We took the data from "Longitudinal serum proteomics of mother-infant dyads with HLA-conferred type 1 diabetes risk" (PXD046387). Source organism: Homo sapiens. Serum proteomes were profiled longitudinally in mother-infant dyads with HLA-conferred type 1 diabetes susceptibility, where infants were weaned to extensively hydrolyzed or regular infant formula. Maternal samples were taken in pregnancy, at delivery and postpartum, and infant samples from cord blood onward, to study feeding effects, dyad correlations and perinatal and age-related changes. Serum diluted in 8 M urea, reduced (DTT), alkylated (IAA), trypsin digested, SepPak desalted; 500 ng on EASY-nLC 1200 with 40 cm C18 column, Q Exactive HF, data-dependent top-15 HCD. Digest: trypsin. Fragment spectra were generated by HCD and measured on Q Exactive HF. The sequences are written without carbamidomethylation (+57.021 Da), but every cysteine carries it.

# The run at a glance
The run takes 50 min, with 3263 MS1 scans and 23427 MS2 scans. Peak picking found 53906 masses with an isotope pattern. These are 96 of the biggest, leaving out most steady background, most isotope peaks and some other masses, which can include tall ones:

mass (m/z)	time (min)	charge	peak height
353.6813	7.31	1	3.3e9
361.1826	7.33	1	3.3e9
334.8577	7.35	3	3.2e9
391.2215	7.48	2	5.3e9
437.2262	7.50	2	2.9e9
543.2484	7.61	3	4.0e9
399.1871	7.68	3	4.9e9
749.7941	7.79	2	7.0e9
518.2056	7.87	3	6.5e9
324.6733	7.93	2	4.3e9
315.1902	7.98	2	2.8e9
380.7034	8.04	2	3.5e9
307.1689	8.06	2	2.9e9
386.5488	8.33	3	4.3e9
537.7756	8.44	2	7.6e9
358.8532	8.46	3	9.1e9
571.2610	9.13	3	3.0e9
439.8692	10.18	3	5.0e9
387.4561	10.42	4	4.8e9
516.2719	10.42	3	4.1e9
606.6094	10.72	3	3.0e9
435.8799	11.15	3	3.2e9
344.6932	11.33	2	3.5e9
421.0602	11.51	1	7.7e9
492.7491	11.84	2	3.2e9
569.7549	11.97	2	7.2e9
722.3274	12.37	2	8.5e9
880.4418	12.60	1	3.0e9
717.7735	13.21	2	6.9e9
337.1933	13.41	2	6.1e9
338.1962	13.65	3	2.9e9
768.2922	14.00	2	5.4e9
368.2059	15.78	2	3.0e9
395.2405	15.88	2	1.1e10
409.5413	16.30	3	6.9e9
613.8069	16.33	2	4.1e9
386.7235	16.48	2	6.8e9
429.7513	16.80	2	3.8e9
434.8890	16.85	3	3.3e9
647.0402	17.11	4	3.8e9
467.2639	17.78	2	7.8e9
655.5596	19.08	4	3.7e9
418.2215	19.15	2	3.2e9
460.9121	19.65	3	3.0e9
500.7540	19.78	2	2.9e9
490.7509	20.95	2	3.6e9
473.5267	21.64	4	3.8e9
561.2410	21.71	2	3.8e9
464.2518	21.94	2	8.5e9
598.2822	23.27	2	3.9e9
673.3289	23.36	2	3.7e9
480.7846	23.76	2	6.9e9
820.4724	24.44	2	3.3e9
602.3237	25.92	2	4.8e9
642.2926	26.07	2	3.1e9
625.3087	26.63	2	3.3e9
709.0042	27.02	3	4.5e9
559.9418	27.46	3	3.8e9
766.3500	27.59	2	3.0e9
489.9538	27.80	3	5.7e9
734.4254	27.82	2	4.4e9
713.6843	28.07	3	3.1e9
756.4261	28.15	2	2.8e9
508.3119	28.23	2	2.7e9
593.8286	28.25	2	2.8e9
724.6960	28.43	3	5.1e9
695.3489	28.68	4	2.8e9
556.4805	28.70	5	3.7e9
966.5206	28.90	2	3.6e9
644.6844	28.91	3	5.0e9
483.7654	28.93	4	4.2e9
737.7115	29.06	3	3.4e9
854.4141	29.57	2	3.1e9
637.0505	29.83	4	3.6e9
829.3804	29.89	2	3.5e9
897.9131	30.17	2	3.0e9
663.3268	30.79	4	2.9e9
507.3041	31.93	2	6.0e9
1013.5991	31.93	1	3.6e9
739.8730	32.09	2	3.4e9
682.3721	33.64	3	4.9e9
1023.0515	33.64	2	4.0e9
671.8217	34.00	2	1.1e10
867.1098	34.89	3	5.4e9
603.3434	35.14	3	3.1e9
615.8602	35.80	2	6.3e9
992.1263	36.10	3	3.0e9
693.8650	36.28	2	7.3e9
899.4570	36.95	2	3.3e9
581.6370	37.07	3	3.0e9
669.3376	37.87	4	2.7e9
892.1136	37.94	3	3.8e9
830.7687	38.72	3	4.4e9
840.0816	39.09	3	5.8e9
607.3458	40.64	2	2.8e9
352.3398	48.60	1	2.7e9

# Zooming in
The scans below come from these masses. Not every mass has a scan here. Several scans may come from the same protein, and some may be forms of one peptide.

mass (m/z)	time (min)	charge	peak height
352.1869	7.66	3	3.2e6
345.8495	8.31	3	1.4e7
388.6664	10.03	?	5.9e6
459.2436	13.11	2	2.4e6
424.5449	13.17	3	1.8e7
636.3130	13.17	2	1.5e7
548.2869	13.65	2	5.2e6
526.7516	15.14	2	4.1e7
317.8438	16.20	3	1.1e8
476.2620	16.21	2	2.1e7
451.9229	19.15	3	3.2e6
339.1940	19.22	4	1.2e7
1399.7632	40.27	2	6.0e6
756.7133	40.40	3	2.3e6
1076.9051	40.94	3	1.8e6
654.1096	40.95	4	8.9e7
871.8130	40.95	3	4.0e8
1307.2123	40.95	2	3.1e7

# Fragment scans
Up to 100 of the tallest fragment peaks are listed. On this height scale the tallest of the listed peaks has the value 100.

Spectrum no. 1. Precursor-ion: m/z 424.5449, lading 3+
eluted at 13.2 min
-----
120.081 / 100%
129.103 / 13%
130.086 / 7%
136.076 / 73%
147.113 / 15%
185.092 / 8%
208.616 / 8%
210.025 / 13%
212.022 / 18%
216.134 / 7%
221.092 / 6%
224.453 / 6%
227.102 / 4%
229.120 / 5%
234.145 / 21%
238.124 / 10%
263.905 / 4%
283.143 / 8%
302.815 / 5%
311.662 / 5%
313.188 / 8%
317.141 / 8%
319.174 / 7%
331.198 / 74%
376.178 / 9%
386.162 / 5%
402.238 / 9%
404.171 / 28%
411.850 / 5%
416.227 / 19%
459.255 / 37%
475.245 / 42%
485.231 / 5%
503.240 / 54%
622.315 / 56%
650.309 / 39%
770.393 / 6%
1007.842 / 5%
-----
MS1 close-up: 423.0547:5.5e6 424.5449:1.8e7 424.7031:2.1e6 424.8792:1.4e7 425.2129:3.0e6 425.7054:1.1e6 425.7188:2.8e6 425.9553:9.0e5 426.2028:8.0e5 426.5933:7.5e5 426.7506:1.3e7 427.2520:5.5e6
Fragment matches: 120.081 is F immonium, 331.198 is y3, 136.076 is Y immonium, 622.315 is y6, 503.240 is b4, 475.245 is a4, 650.309 is b5, 459.255 is y5, 404.171 is b3, 234.145 is y2, 147.113 is y1, 129.103 is y1-H2O, 402.238 is y4, 376.178 is a3, 185.092 is internal PS, 313.188 is y3-H2O, 317.141 is b2, 130.086 is y1-NH3, 216.134 is y2-H2O, 221.092 is internal YG, 386.162 is b3-H2O, 485.231 is b4-H2O, 311.662 is y6 2+
Proposed sequence: RCSVFYGAPSK (confidence 99%)

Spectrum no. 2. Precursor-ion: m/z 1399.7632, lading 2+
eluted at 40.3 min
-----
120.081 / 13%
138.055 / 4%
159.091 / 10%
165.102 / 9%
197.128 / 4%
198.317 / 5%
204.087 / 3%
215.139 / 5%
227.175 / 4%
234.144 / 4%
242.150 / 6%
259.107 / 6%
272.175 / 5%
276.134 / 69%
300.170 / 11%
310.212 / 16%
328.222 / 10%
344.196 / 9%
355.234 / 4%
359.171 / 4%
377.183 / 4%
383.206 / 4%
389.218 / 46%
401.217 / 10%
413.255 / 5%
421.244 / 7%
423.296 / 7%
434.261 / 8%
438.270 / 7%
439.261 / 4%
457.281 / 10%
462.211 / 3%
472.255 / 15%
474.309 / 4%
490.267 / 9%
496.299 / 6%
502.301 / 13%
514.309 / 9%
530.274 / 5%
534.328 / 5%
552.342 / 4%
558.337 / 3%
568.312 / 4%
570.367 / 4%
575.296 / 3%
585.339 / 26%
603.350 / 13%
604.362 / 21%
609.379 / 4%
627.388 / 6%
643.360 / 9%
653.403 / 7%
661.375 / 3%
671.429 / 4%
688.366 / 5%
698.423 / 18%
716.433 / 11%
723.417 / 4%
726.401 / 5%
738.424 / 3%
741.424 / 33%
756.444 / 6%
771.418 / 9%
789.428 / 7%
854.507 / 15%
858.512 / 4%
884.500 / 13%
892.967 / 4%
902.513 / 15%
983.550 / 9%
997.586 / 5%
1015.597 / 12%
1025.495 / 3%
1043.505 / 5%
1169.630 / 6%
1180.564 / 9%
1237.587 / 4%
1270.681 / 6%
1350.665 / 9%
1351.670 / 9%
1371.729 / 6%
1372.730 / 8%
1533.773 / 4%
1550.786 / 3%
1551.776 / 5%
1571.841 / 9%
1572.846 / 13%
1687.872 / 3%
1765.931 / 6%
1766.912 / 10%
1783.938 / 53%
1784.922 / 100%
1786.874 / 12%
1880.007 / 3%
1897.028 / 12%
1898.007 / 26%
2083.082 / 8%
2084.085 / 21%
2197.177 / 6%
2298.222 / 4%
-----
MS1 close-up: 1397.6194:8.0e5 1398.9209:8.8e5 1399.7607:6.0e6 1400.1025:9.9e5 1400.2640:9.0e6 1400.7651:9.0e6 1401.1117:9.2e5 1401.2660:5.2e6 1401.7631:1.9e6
Fragment matches: 276.134 is b2, 389.218 is b3, 741.424 is y7, 585.339 is b5-H2O, 604.362 is y6, 698.423 is b6-H2O, 310.212 is internal ILT-H2O, 854.507 is y8, 902.513 is b7, 884.500 is b7-H2O, 603.350 is b5, 120.081 is F immonium, 502.301 is b4, 1572.846 is y14 isotope, 1015.597 is b8, 300.170 is internal LW, 716.433 is b6, 328.222 is internal ILT, 159.091 is W immonium, 401.217 is internal TLW, 983.550 is y9, 1571.841 is y14, 434.261 is y4, 1372.730 is y12 isotope, 2083.082 is y18, 1371.729 is y12, 1169.630 is y10, 1270.681 is y11, 259.107 is b2-NH3, 242.150 is internal QI, 215.139 is internal LT, 272.175 is internal LW-CO, 997.586 is b8-H2O, 413.255 is internal LWL, 383.206 is internal TLW-H2O, 723.417 is y7-H2O, 197.128 is internal LT-H2O, 234.144 is y2, 227.175 is internal IL, 355.234 is internal QIL, 474.309 is a4
Proposed sequence: FQILTLWLPDSLTTWEIHGLSLSK (confidence 99%)

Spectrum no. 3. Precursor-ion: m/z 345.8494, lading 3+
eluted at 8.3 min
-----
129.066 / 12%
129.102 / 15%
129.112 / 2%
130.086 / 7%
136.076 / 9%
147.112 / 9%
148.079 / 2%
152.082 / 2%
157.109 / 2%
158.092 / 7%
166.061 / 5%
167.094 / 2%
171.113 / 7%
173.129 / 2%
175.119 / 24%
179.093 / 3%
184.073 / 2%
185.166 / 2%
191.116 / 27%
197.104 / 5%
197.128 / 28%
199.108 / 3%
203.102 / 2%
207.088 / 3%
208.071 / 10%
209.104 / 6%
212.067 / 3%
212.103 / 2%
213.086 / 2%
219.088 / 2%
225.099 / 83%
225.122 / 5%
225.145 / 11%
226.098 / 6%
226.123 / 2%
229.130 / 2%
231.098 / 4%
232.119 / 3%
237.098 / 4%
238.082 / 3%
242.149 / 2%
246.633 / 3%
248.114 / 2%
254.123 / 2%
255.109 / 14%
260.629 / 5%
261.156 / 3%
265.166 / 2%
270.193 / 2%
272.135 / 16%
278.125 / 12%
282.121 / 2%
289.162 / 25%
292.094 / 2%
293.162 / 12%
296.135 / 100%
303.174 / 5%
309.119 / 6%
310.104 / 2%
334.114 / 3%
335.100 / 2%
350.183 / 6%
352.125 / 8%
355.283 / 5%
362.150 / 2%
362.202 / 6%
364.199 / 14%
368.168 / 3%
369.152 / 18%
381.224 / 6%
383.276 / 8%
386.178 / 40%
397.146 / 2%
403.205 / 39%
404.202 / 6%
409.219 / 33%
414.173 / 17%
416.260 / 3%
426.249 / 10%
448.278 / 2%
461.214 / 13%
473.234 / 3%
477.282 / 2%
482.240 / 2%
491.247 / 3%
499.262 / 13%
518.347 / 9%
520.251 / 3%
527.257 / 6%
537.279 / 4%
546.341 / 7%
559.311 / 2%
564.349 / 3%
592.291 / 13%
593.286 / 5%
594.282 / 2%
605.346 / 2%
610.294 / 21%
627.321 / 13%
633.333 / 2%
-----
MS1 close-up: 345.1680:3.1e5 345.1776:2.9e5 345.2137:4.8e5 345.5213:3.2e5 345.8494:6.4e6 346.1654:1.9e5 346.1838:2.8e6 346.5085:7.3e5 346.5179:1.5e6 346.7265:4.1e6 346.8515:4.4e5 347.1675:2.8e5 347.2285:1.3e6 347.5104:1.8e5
Fragment matches: 296.135 is b3, 225.099 is b2, 386.178 is y3, 409.219 is b4, 175.119 is y1, 610.294 is y5-NH3, 369.152 is y3-NH3, 272.135 is y2, 255.109 is y2-NH3, 499.262 is y4, 627.321 is y5, 278.125 is b3-H2O, 158.092 is y1-NH3, 381.224 is a4, 209.104 is internal HA, 260.629 is b5-NH3 2+, 197.104 is a2, 537.279 is b5, 207.088 is b2-H2O, 368.168 is y3-H2O, 212.067 is internal NN(-17.03), 520.251 is b5-NH3, 482.240 is y4-NH3, 157.109 is y1-H2O, 254.123 is y2-H2O, 242.149 is internal LQ, 129.112 is R immonium, 633.333 is b6-NH3, 184.073 is internal NN(-17.03)-CO
Proposed sequence: SHALQLNN(-17.03)R (confidence 45%); alternatively SHALQLN(-17.03)NR (confidence 30%)
The doubt is over which residue is modified.

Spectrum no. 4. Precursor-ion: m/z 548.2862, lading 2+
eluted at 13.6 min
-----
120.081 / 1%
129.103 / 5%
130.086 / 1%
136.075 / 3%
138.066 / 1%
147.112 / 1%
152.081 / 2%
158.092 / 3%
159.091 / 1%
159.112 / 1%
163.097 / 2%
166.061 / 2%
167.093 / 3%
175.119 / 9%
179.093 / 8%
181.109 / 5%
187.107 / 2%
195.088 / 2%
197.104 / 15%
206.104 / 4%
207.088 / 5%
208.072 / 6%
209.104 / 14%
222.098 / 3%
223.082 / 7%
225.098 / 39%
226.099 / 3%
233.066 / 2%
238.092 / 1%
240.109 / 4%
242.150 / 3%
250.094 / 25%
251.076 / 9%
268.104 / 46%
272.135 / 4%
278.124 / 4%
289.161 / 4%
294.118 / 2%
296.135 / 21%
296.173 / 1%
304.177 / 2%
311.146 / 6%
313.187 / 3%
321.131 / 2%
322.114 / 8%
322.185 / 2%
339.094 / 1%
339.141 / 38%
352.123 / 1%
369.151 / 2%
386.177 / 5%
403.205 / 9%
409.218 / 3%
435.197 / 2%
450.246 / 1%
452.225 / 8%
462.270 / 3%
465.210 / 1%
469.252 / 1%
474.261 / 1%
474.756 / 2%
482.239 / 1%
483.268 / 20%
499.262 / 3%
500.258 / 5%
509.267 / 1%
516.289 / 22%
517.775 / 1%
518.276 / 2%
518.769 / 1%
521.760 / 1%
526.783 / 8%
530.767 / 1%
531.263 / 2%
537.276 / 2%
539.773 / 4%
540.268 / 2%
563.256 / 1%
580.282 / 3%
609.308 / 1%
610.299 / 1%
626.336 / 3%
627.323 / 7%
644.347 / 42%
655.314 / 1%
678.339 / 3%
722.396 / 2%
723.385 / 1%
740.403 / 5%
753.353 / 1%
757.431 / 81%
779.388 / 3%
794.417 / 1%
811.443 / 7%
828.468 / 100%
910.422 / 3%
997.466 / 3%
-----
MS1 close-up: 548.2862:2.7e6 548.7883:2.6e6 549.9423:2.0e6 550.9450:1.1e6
Fragment matches: 828.468 is y7, 757.431 is y6, 268.104 is b2, 644.347 is y5, 339.141 is b3, 250.094 is b2-H2O, 516.289 is y4, 483.268 is y8 2+, 209.104 is internal HA, 175.119 is y1, 403.205 is y3, 452.225 is b4, 627.323 is y5-NH3, 811.443 is y7-NH3, 311.146 is a3, 181.109 is internal HA-CO, 386.177 is y3-NH3, 740.403 is y6-NH3, 272.135 is y2-NH3, 240.109 is a2, 539.773 is parent-NH3 2+, 289.161 is y2, 580.282 is b5, 499.262 is y4-NH3, 313.187 is internal ALQ, 158.092 is y1-NH3, 242.150 is internal LQ, 474.756 is y8-NH3 2+, 321.131 is b3-H2O, 322.185 is internal HAL, 450.246 is internal HALQ, 563.256 is b5-NH3
Proposed sequence: (+43.01)-SHALQLNNR (confidence 90%)

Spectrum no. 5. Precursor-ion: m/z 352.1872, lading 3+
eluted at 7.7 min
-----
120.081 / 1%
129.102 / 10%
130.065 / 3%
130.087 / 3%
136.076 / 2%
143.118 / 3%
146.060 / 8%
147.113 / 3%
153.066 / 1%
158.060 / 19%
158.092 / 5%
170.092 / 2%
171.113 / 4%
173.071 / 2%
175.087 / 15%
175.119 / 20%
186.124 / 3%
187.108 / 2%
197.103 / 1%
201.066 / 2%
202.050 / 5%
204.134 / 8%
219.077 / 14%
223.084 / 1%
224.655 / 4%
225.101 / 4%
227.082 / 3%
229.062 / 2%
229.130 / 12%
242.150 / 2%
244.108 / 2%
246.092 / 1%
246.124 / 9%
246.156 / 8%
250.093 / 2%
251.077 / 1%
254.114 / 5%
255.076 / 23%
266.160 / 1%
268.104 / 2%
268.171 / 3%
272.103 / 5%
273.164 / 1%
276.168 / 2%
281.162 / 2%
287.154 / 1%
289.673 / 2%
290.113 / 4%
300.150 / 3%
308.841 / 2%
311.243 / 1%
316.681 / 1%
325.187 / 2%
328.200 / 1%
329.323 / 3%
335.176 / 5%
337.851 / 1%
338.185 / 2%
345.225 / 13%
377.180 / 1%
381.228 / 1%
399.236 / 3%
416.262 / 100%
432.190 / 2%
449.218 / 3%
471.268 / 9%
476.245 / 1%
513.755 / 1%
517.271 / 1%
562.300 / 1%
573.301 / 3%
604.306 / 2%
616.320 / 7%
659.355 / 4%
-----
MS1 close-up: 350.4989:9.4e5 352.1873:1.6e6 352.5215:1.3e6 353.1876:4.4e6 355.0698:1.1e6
Fragment matches: 129.102 is y1-H2O, 204.134 is y2, 335.176 is y3, 659.355 is y6, 186.124 is y2-H2O, 130.087 is y1-NH3, 449.218 is y4, 147.113 is y1, 268.104 is b2, 308.841 is y8 3+, 187.108 is y2-NH3, 432.190 is y4-NH3, 250.093 is b2-H2O, 562.300 is y5
Proposed sequence: (+43.01)-SHKPLNMGK (confidence 35%)

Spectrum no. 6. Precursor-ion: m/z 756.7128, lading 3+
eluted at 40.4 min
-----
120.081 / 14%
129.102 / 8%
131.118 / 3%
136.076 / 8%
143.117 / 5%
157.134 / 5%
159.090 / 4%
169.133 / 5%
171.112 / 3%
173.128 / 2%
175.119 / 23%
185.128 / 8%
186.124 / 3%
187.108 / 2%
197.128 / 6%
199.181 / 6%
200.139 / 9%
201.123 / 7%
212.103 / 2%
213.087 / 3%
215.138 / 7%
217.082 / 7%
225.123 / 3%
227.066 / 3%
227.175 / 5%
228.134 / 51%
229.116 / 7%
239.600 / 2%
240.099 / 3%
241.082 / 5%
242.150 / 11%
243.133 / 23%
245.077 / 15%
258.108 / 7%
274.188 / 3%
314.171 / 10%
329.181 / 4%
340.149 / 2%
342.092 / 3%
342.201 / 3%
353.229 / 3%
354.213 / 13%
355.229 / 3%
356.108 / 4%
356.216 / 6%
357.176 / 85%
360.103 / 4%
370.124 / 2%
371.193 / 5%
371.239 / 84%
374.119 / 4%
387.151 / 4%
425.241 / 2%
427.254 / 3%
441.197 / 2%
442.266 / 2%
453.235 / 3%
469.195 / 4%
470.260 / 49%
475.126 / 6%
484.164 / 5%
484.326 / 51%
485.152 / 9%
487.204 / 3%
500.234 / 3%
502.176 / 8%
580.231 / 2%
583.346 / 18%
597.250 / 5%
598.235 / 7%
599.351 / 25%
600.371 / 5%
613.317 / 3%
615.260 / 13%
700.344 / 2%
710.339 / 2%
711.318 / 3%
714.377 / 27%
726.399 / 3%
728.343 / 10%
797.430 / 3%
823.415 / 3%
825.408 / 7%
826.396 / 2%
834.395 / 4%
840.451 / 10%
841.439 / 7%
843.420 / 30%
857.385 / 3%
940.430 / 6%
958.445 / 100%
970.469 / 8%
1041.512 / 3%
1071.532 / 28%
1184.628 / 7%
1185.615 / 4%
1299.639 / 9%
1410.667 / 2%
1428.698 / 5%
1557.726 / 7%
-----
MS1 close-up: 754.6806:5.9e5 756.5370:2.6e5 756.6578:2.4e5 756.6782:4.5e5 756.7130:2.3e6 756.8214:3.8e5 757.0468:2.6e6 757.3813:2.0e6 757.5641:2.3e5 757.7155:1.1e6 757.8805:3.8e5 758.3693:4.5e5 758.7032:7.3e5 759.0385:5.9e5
Fragment matches: 958.445 is y8, 357.176 is b3, 371.239 is y3, 228.134 is b2, 484.326 is y4, 470.260 is b4, 843.420 is y7, 1071.532 is y9, 714.377 is y6, 599.351 is y5, 243.133 is internal LE, 175.119 is y1, 583.346 is b5, 245.077 is internal ED, 354.213 is y3-NH3, 242.150 is internal LQ, 840.451 is b7, 200.139 is a2, 1299.639 is y11, 502.176 is internal QEED, 825.408 is y7-H2O, 258.108 is internal QE, 215.138 is internal LE-CO, 201.123 is internal DL-CO, 1557.726 is y13, 217.082 is internal ED-CO, 229.116 is internal DL, 356.216 is internal LEI, 197.128 is internal PV, 199.181 is internal IL-CO, 940.430 is y8-H2O, 1428.698 is y12, 169.133 is internal PV-CO, 371.193 is internal LQE, 227.175 is internal IL, 329.181 is a3, 374.119 is internal EED, 387.151 is internal QEE, 360.103 is internal DED, 834.395 is y14-H2O 2+, 356.108 is internal EED-H2O, 500.234 is internal LQEE, 186.124 is y3 2+, 225.123 is internal LE-H2O, 227.066 is internal ED-H2O, 487.204 is internal EEDL, 240.099 is internal QE-H2O, 823.415 is b7-NH3, 274.188 is y2, 353.229 is y3-H2O, 342.201 is internal DLI, 342.092 is internal DED-H2O, 442.266 is a4, 441.197 is internal DDIP, 425.241 is internal DIPV, 826.396 is y7-NH3, 1410.667 is y12-H2O
Proposed sequence: (+43.01)-ALEILQEEDLIDEDDIPVR (confidence 90%)

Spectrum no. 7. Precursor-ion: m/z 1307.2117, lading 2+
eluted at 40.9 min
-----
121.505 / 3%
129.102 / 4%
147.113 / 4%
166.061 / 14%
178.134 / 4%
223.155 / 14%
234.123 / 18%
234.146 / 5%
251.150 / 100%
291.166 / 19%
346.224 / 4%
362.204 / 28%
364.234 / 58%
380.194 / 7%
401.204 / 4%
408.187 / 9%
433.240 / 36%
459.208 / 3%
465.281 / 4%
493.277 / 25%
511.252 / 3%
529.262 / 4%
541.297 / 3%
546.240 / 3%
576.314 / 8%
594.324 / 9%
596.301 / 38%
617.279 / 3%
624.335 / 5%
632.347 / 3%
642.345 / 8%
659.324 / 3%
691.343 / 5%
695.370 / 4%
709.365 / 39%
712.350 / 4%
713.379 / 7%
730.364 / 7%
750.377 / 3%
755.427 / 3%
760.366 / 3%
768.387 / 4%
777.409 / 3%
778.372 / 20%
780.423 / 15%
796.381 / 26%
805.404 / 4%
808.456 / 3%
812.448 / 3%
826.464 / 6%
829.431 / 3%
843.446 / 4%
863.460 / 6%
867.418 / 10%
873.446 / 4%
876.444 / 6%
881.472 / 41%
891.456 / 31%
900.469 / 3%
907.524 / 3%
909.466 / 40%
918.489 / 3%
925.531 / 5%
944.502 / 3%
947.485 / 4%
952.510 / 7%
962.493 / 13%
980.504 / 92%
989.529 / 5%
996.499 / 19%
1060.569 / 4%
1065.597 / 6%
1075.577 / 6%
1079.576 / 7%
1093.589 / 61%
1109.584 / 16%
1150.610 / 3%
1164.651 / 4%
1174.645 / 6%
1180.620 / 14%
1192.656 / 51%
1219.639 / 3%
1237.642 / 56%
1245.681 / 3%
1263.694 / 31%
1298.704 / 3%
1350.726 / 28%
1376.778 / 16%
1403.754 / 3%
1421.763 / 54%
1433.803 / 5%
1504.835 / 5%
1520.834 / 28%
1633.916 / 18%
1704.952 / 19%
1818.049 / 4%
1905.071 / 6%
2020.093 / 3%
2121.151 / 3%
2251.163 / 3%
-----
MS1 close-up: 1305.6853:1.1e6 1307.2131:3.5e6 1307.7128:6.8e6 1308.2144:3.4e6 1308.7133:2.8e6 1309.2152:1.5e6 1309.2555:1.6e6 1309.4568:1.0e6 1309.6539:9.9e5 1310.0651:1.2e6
Fragment matches: 251.150 is b2, 980.504 is b9, 1093.589 is b10, 364.234 is b3, 1237.642 is y13, 1421.763 is y15, 1192.656 is b11, 881.472 is y9, 909.466 is b8, 596.301 is y6, 433.240 is y5, 1263.694 is b12, 891.456 is b8-H2O, 362.204 is y4, 1350.726 is y14, 1520.834 is y16, 796.381 is b7, 493.277 is b4, 778.372 is b7-H2O, 996.499 is y10, 1704.952 is y18, 291.166 is y3, 1633.916 is y17, 1376.778 is b13, 1109.584 is y11, 780.423 is y8, 223.155 is a2, 1180.620 is y12, 962.493 is b9-H2O, 594.324 is b5, 576.314 is b5-H2O, 952.510 is a9, 380.194 is internal HLE, 1065.597 is a10, 1075.577 is b10-H2O, 1174.645 is b11-H2O, 863.460 is y9-H2O, 691.343 is b6-H2O, 1504.835 is b15, 1433.803 is b14, 234.146 is y2, 768.387 is a7, 147.113 is y1, 346.224 is b3-H2O, 465.281 is a4, 401.204 is internal ALDT, 129.102 is y1-H2O, 1818.049 is y19, 2121.151 is y22, 2020.093 is y21, 1245.681 is b12-H2O, 808.456 is y17-H2O 2+, 1219.639 is y13-H2O, 1403.754 is y15-H2O, 459.208 is internal LETD, 1298.704 is parent-NH3 2+
Proposed sequence: LHLETDSLALVALGALDTALYAAGSK (confidence 99%)

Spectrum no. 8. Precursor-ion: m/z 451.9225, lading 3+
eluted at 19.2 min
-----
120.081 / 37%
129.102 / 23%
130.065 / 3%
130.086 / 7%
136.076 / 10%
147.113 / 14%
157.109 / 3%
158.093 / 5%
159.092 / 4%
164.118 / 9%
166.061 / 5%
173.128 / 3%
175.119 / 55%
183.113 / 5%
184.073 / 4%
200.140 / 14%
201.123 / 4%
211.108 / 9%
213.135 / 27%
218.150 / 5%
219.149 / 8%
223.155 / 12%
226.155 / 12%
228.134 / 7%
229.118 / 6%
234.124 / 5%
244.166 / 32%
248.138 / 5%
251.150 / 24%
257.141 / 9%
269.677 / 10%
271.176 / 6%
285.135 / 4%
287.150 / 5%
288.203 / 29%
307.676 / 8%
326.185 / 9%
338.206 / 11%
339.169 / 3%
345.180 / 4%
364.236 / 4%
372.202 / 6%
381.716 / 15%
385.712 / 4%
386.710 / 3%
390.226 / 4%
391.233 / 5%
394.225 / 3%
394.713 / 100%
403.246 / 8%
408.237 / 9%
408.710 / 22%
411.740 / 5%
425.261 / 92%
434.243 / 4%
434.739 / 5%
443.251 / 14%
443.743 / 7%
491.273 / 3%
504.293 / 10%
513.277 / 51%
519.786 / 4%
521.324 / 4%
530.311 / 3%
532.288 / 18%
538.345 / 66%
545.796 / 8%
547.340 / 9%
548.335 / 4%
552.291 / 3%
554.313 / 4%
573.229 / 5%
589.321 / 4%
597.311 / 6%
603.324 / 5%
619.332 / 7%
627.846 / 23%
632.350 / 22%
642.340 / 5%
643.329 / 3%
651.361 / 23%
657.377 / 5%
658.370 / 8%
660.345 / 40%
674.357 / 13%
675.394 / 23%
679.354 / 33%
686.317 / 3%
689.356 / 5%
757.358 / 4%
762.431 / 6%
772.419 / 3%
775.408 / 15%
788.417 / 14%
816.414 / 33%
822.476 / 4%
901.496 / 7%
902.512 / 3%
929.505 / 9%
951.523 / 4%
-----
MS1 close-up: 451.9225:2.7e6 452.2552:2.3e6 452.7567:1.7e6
Fragment matches: 425.261 is y3, 538.345 is y4, 175.119 is y1, 120.081 is F immonium, 816.414 is b6, 679.354 is b5, 288.203 is y2, 213.135 is y3 2+, 251.150 is internal HL, 651.361 is a5, 627.846 is y9 2+, 408.710 is b6 2+, 532.288 is b4, 788.417 is a6, 223.155 is internal HL-CO, 338.206 is y5 2+, 504.293 is a4, 269.677 is y4 2+, 257.141 is internal FH-CO, 408.237 is y3-NH3, 929.505 is b7, 403.246 is b3, 219.149 is a2, 545.796 is y8-NH3 2+, 619.332 is y9-NH3 2+, 271.176 is y2-NH3, 411.740 is y6 2+, 158.093 is y1-NH3, 554.313 is y8 2+, 521.324 is y4-NH3, 951.523 is y7, 285.135 is internal FH, 364.236 is internal LHL, 822.476 is y6, 157.109 is y1-H2O
Proposed sequence: VFREFHLHLR (confidence 99%)

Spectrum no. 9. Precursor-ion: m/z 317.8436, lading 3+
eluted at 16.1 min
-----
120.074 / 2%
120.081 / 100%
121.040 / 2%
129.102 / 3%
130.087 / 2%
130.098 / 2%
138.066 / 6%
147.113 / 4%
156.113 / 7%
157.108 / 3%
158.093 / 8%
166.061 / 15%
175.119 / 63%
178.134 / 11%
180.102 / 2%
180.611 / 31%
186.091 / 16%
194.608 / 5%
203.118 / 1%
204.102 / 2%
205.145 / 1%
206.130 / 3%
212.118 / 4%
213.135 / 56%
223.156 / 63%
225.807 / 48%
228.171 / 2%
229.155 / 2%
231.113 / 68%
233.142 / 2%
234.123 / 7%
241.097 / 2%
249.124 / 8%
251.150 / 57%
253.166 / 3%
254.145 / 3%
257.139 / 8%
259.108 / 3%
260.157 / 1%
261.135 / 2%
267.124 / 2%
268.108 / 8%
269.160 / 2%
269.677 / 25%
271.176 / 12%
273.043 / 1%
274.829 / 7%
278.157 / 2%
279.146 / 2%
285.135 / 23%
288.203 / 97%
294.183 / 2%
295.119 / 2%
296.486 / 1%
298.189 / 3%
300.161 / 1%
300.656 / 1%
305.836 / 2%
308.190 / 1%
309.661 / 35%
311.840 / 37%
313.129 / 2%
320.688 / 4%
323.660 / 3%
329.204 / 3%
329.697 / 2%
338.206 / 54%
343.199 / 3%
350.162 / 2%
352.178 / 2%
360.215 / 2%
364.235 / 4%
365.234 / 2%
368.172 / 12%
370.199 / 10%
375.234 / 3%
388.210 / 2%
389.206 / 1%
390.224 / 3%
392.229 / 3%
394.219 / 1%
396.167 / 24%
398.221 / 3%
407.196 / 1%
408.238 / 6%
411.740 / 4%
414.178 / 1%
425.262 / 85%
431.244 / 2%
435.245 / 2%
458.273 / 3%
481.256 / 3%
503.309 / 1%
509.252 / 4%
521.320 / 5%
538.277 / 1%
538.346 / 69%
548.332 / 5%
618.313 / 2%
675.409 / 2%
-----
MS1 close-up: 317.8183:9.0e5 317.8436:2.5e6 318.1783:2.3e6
Compared with scan 8, this peptide measures about 402.24 Da lighter. The peaks in common include scan 8's y1, y2, y3, y3 2+, y4, y4 2+, y5 2+ and y6 2+. Moved by the same mass: that scan's b6 to 414.178 (b3 here).
Fragment matches: 120.081 is F immonium, 288.203 is y2, 425.262 is y3, 538.346 is y4, 175.119 is y1, 223.156 is internal HL-CO, 251.150 is internal HL, 213.135 is y3 2+, 338.206 is y5 2+, 225.807 is y5 3+, 311.840 is parent-H2O 3+, 269.677 is y4 2+, 396.167 is b3-H2O, 285.135 is internal FH, 271.176 is y2-NH3, 257.139 is internal FH-CO, 249.124 is a2, 158.093 is y1-NH3, 274.829 is y6 3+, 408.238 is y3-NH3, 521.320 is y4-NH3, 364.235 is internal LHL, 509.252 is b4-H2O, 411.740 is y6 2+, 259.108 is b2-H2O, 323.660 is b5-H2O 2+, 398.221 is internal FHL, 157.108 is y1-H2O, 388.210 is internal HLH, 329.697 is y5-NH3 2+, 675.409 is y5, 414.178 is b3, 389.206 is b6 2+
Proposed sequence: EFHLHLR (confidence 99%)

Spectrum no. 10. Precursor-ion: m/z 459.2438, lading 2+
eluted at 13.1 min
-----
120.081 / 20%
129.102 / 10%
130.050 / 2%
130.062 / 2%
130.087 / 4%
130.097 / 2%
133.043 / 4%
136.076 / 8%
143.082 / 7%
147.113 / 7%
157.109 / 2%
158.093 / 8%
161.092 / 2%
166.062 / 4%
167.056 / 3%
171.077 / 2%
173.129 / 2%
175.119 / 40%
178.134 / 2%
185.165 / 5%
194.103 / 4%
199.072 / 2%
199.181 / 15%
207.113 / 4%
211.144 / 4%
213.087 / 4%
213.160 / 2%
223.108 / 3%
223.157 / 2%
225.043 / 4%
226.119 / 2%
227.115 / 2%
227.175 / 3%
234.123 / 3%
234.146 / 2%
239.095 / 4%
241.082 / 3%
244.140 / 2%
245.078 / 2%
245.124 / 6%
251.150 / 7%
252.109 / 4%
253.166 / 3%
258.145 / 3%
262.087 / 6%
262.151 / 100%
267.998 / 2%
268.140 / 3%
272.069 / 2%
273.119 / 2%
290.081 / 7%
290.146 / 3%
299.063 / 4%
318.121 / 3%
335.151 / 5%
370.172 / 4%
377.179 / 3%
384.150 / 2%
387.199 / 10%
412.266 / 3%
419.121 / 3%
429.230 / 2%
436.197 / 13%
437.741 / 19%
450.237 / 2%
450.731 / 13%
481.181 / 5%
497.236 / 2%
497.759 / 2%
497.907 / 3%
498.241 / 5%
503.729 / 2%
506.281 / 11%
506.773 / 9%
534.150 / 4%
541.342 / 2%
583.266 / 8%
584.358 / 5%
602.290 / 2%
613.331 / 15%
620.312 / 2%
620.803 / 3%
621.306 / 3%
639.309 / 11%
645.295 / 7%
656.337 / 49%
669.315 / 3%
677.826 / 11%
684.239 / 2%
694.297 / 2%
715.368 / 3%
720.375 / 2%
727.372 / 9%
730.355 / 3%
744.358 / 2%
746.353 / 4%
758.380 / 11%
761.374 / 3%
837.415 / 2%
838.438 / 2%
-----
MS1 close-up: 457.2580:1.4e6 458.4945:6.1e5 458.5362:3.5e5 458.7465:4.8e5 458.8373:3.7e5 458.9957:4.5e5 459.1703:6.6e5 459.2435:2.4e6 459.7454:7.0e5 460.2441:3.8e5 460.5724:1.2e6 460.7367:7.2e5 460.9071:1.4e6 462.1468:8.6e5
Fragment matches: 262.151 is y2, 656.337 is b5, 175.119 is y1, 450.731 is parent-NH3 2+, 639.309 is b5-NH3, 758.380 is y6-NH3, 158.093 is y1-NH3, 143.082 is b1, 645.295 is y5-NH3, 245.124 is y2-NH3, 377.179 is y3, 412.266 is b3, 157.109 is y1-H2O, 244.140 is y2-H2O, 245.078 is internal ED, 450.237 is parent-H2O 2+
Proposed sequence: (+43.01)-VLREDSR (confidence 90%)

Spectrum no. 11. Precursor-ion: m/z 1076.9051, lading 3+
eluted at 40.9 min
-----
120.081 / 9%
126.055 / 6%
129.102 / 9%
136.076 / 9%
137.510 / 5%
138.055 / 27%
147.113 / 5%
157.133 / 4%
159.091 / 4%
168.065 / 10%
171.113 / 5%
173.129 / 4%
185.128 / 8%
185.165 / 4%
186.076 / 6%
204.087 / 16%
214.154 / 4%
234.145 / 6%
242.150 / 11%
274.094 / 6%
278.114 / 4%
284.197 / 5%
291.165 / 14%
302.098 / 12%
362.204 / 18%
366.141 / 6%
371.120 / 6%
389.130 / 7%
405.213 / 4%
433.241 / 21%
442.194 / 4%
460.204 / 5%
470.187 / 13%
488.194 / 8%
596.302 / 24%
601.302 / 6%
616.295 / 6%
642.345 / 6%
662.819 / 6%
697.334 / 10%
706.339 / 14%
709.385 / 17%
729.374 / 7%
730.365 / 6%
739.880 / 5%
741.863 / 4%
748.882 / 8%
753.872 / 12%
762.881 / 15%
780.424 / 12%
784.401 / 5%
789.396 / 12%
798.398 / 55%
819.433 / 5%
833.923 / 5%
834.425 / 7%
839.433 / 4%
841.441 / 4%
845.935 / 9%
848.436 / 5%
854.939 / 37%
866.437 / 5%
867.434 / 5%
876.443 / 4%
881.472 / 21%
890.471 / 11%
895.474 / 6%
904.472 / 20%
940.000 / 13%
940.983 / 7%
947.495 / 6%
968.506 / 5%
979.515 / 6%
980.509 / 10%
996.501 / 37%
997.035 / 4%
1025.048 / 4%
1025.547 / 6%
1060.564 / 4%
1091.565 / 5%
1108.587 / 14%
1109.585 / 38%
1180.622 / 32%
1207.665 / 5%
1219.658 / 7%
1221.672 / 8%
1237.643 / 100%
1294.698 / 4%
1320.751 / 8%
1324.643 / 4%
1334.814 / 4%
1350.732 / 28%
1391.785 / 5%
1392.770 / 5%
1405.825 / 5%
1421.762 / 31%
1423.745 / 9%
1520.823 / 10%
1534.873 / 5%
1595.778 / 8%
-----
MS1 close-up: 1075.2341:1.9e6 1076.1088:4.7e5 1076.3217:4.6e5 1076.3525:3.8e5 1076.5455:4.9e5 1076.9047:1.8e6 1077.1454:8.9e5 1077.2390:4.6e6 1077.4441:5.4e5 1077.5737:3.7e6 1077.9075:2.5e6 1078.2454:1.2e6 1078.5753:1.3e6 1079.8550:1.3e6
Against scan 7, the neutral mass is about 615.28 Da heavier. Shared peaks include that scan's y9, y10, y11, y12, y13, y14, y15 and y16. Shifted by that mass: scan 7's b2 to 866.437 (b8 here), b3 to 979.515 (b9 here), b9 to 1595.778 (b15 here).
Fragment matches: 1237.643 is y13, 798.398 is b15 2+, 1109.585 is y11, 854.939 is b16 2+, 996.501 is y10, 1180.622 is y12, 1421.762 is y15, 1350.732 is y14, 596.302 is y6, 881.472 is y9, 433.241 is y5, 904.472 is b17 2+, 362.204 is y4, 709.385 is y7, 762.881 is b14 2+, 1108.587 is b22-NH3 2+, 706.339 is b13 2+, 291.165 is y3, 940.000 is b18 2+, 470.187 is b5-H2O, 780.424 is y8, 302.098 is b3, 789.396 is b15-H2O 2+, 753.872 is b14-H2O 2+, 242.150 is internal ALG, 1520.823 is y16, 697.334 is b13-H2O 2+, 136.076 is Y immonium, 129.102 is y1-H2O, 845.935 is b16-H2O 2+, 488.194 is b5, 1595.778 is b15, 185.128 is internal LA, 389.130 is b4, 729.374 is b7, 1025.547 is b20 2+ isotope, 662.819 is b12 2+, 895.474 is b17-H2O 2+, 371.120 is b4-H2O, 979.515 is b9, 616.295 is b6, 234.145 is y2, 867.434 is b8 isotope, 284.197 is internal ALV, 848.436 is b8-H2O, 866.437 is b8, 1091.565 is y11-H2O, 147.113 is y1, 460.204 is a5, 171.113 is internal VA, 1060.564 is b21 2+, 1025.048 is b20 2+, 1324.643 is b12, 157.133 is internal LA-CO
Proposed sequence: N(+0.98)GESVKLHLETDSLALVALGALDTALYAAGSK (confidence 98%)

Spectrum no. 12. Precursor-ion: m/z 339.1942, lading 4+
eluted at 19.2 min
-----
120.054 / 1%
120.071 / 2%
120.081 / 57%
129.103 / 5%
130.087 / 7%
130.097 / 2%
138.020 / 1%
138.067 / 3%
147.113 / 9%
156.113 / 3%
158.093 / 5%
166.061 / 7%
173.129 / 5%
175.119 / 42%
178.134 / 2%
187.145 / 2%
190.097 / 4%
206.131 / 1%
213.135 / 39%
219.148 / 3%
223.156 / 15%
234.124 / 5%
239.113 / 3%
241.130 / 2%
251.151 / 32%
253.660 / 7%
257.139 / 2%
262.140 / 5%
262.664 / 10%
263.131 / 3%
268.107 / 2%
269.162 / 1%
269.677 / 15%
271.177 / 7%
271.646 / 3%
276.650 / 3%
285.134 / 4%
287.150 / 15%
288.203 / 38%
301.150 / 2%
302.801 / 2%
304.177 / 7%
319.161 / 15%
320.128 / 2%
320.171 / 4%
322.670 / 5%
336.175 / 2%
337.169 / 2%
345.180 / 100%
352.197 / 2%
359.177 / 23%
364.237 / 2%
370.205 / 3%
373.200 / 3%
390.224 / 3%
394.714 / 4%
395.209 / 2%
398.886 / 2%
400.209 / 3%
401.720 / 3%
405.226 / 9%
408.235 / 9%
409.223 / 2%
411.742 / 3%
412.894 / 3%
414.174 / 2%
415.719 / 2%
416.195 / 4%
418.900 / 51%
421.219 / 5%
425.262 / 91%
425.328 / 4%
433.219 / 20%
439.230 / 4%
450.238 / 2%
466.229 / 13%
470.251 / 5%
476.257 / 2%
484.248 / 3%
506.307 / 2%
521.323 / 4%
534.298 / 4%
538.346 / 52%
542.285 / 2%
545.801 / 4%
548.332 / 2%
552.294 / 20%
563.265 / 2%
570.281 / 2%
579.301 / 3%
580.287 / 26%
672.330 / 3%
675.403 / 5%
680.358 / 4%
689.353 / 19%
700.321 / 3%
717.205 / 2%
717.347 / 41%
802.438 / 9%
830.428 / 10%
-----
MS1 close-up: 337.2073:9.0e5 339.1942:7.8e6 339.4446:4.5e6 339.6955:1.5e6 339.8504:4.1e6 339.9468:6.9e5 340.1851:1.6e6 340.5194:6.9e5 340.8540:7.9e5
The same neutral mass as scan 8, at another charge and at about the same time. The peaks in common include scan 8's y1, y2, y3, y3 2+, y4, y4 2+ and y6 2+.
Fragment matches: 425.262 is y3, 120.081 is F immonium, 538.346 is y4, 418.900 is y9 3+, 175.119 is y1, 213.135 is y3 2+, 288.203 is y2, 251.151 is internal HL, 580.287 is internal FREF, 433.219 is internal FRE, 223.156 is internal HL-CO, 269.677 is y4 2+, 408.235 is y3-NH3, 271.177 is y2-NH3, 304.177 is internal FR, 675.403 is y5, 158.093 is y1-NH3, 521.323 is y4-NH3, 285.134 is internal FH, 545.801 is y8-NH3 2+, 411.742 is y6 2+, 219.148 is a2, 476.257 is y7 2+, 257.139 is internal FH-CO, 364.237 is internal LHL, 414.174 is internal EFH, 570.281 is internal REFH
Proposed sequence: VFREFHLHLR (confidence 99%)
Probable second peptide in the scan: SLHTLFGDK, 3+, precursor 339.85. Ions: 147.113 is y1, 262.140 is y2, 319.161 is y3, 439.230 is b4, 466.229 is y4, 680.358 is y6

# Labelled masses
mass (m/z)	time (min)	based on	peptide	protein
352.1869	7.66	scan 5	(+43.01)-SHKPLNMGK (only a guess)	C4B (or a close relative), if the peptide is right
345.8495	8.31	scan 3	SHALQLNN(-17.03)R (only a guess)	C4B (or a close relative), if the peptide is right
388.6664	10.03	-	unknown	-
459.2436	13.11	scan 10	(+43.01)-VLREDSR	C4B (or a close relative)
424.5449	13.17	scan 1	RCSVFYGAPSK	C4B (or a close relative)
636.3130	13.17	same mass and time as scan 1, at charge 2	RCSVFYGAPSK	C4B (or a close relative)
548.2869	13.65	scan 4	(+43.01)-SHALQLNNR	C4B (or a close relative)
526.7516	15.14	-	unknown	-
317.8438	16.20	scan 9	EFHLHLR	C4B (or a close relative)
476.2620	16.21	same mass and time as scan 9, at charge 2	EFHLHLR	C4B (or a close relative)
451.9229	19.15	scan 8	VFREFHLHLR	C4B (or a close relative)
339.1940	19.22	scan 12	VFREFHLHLR	C4B (or a close relative)
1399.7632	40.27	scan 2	FQILTLWLPDSLTTWEIHGLSLSK	C4B (or a close relative)
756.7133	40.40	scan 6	(+43.01)-ALEILQEEDLIDEDDIPVR	C4B (or a close relative)
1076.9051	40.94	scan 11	N(+0.98)GESVKLHLETDSLALVALGALDTALYAAGSK	C4B (or a close relative)
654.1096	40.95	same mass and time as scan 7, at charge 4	LHLETDSLALVALGALDTALYAAGSK	C4B (or a close relative)
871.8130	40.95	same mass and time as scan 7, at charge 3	LHLETDSLALVALGALDTALYAAGSK	C4B (or a close relative)
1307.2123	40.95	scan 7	LHLETDSLALVALGALDTALYAAGSK	C4B (or a close relative)

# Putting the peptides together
- Scans 1, 2, 4, 6, 7, 8, 9, 10, 11 and 12: 9 peptides of Complement C4-B (C4B, P0C0L5). These scans cover residues 583-614, 757-775, 792-815, 829-838, 1341-1349, 1565-1575 and 1631-1637 of its 1744 residues. Each could also come from a close relative. Scans 3 and 5 may belong here too.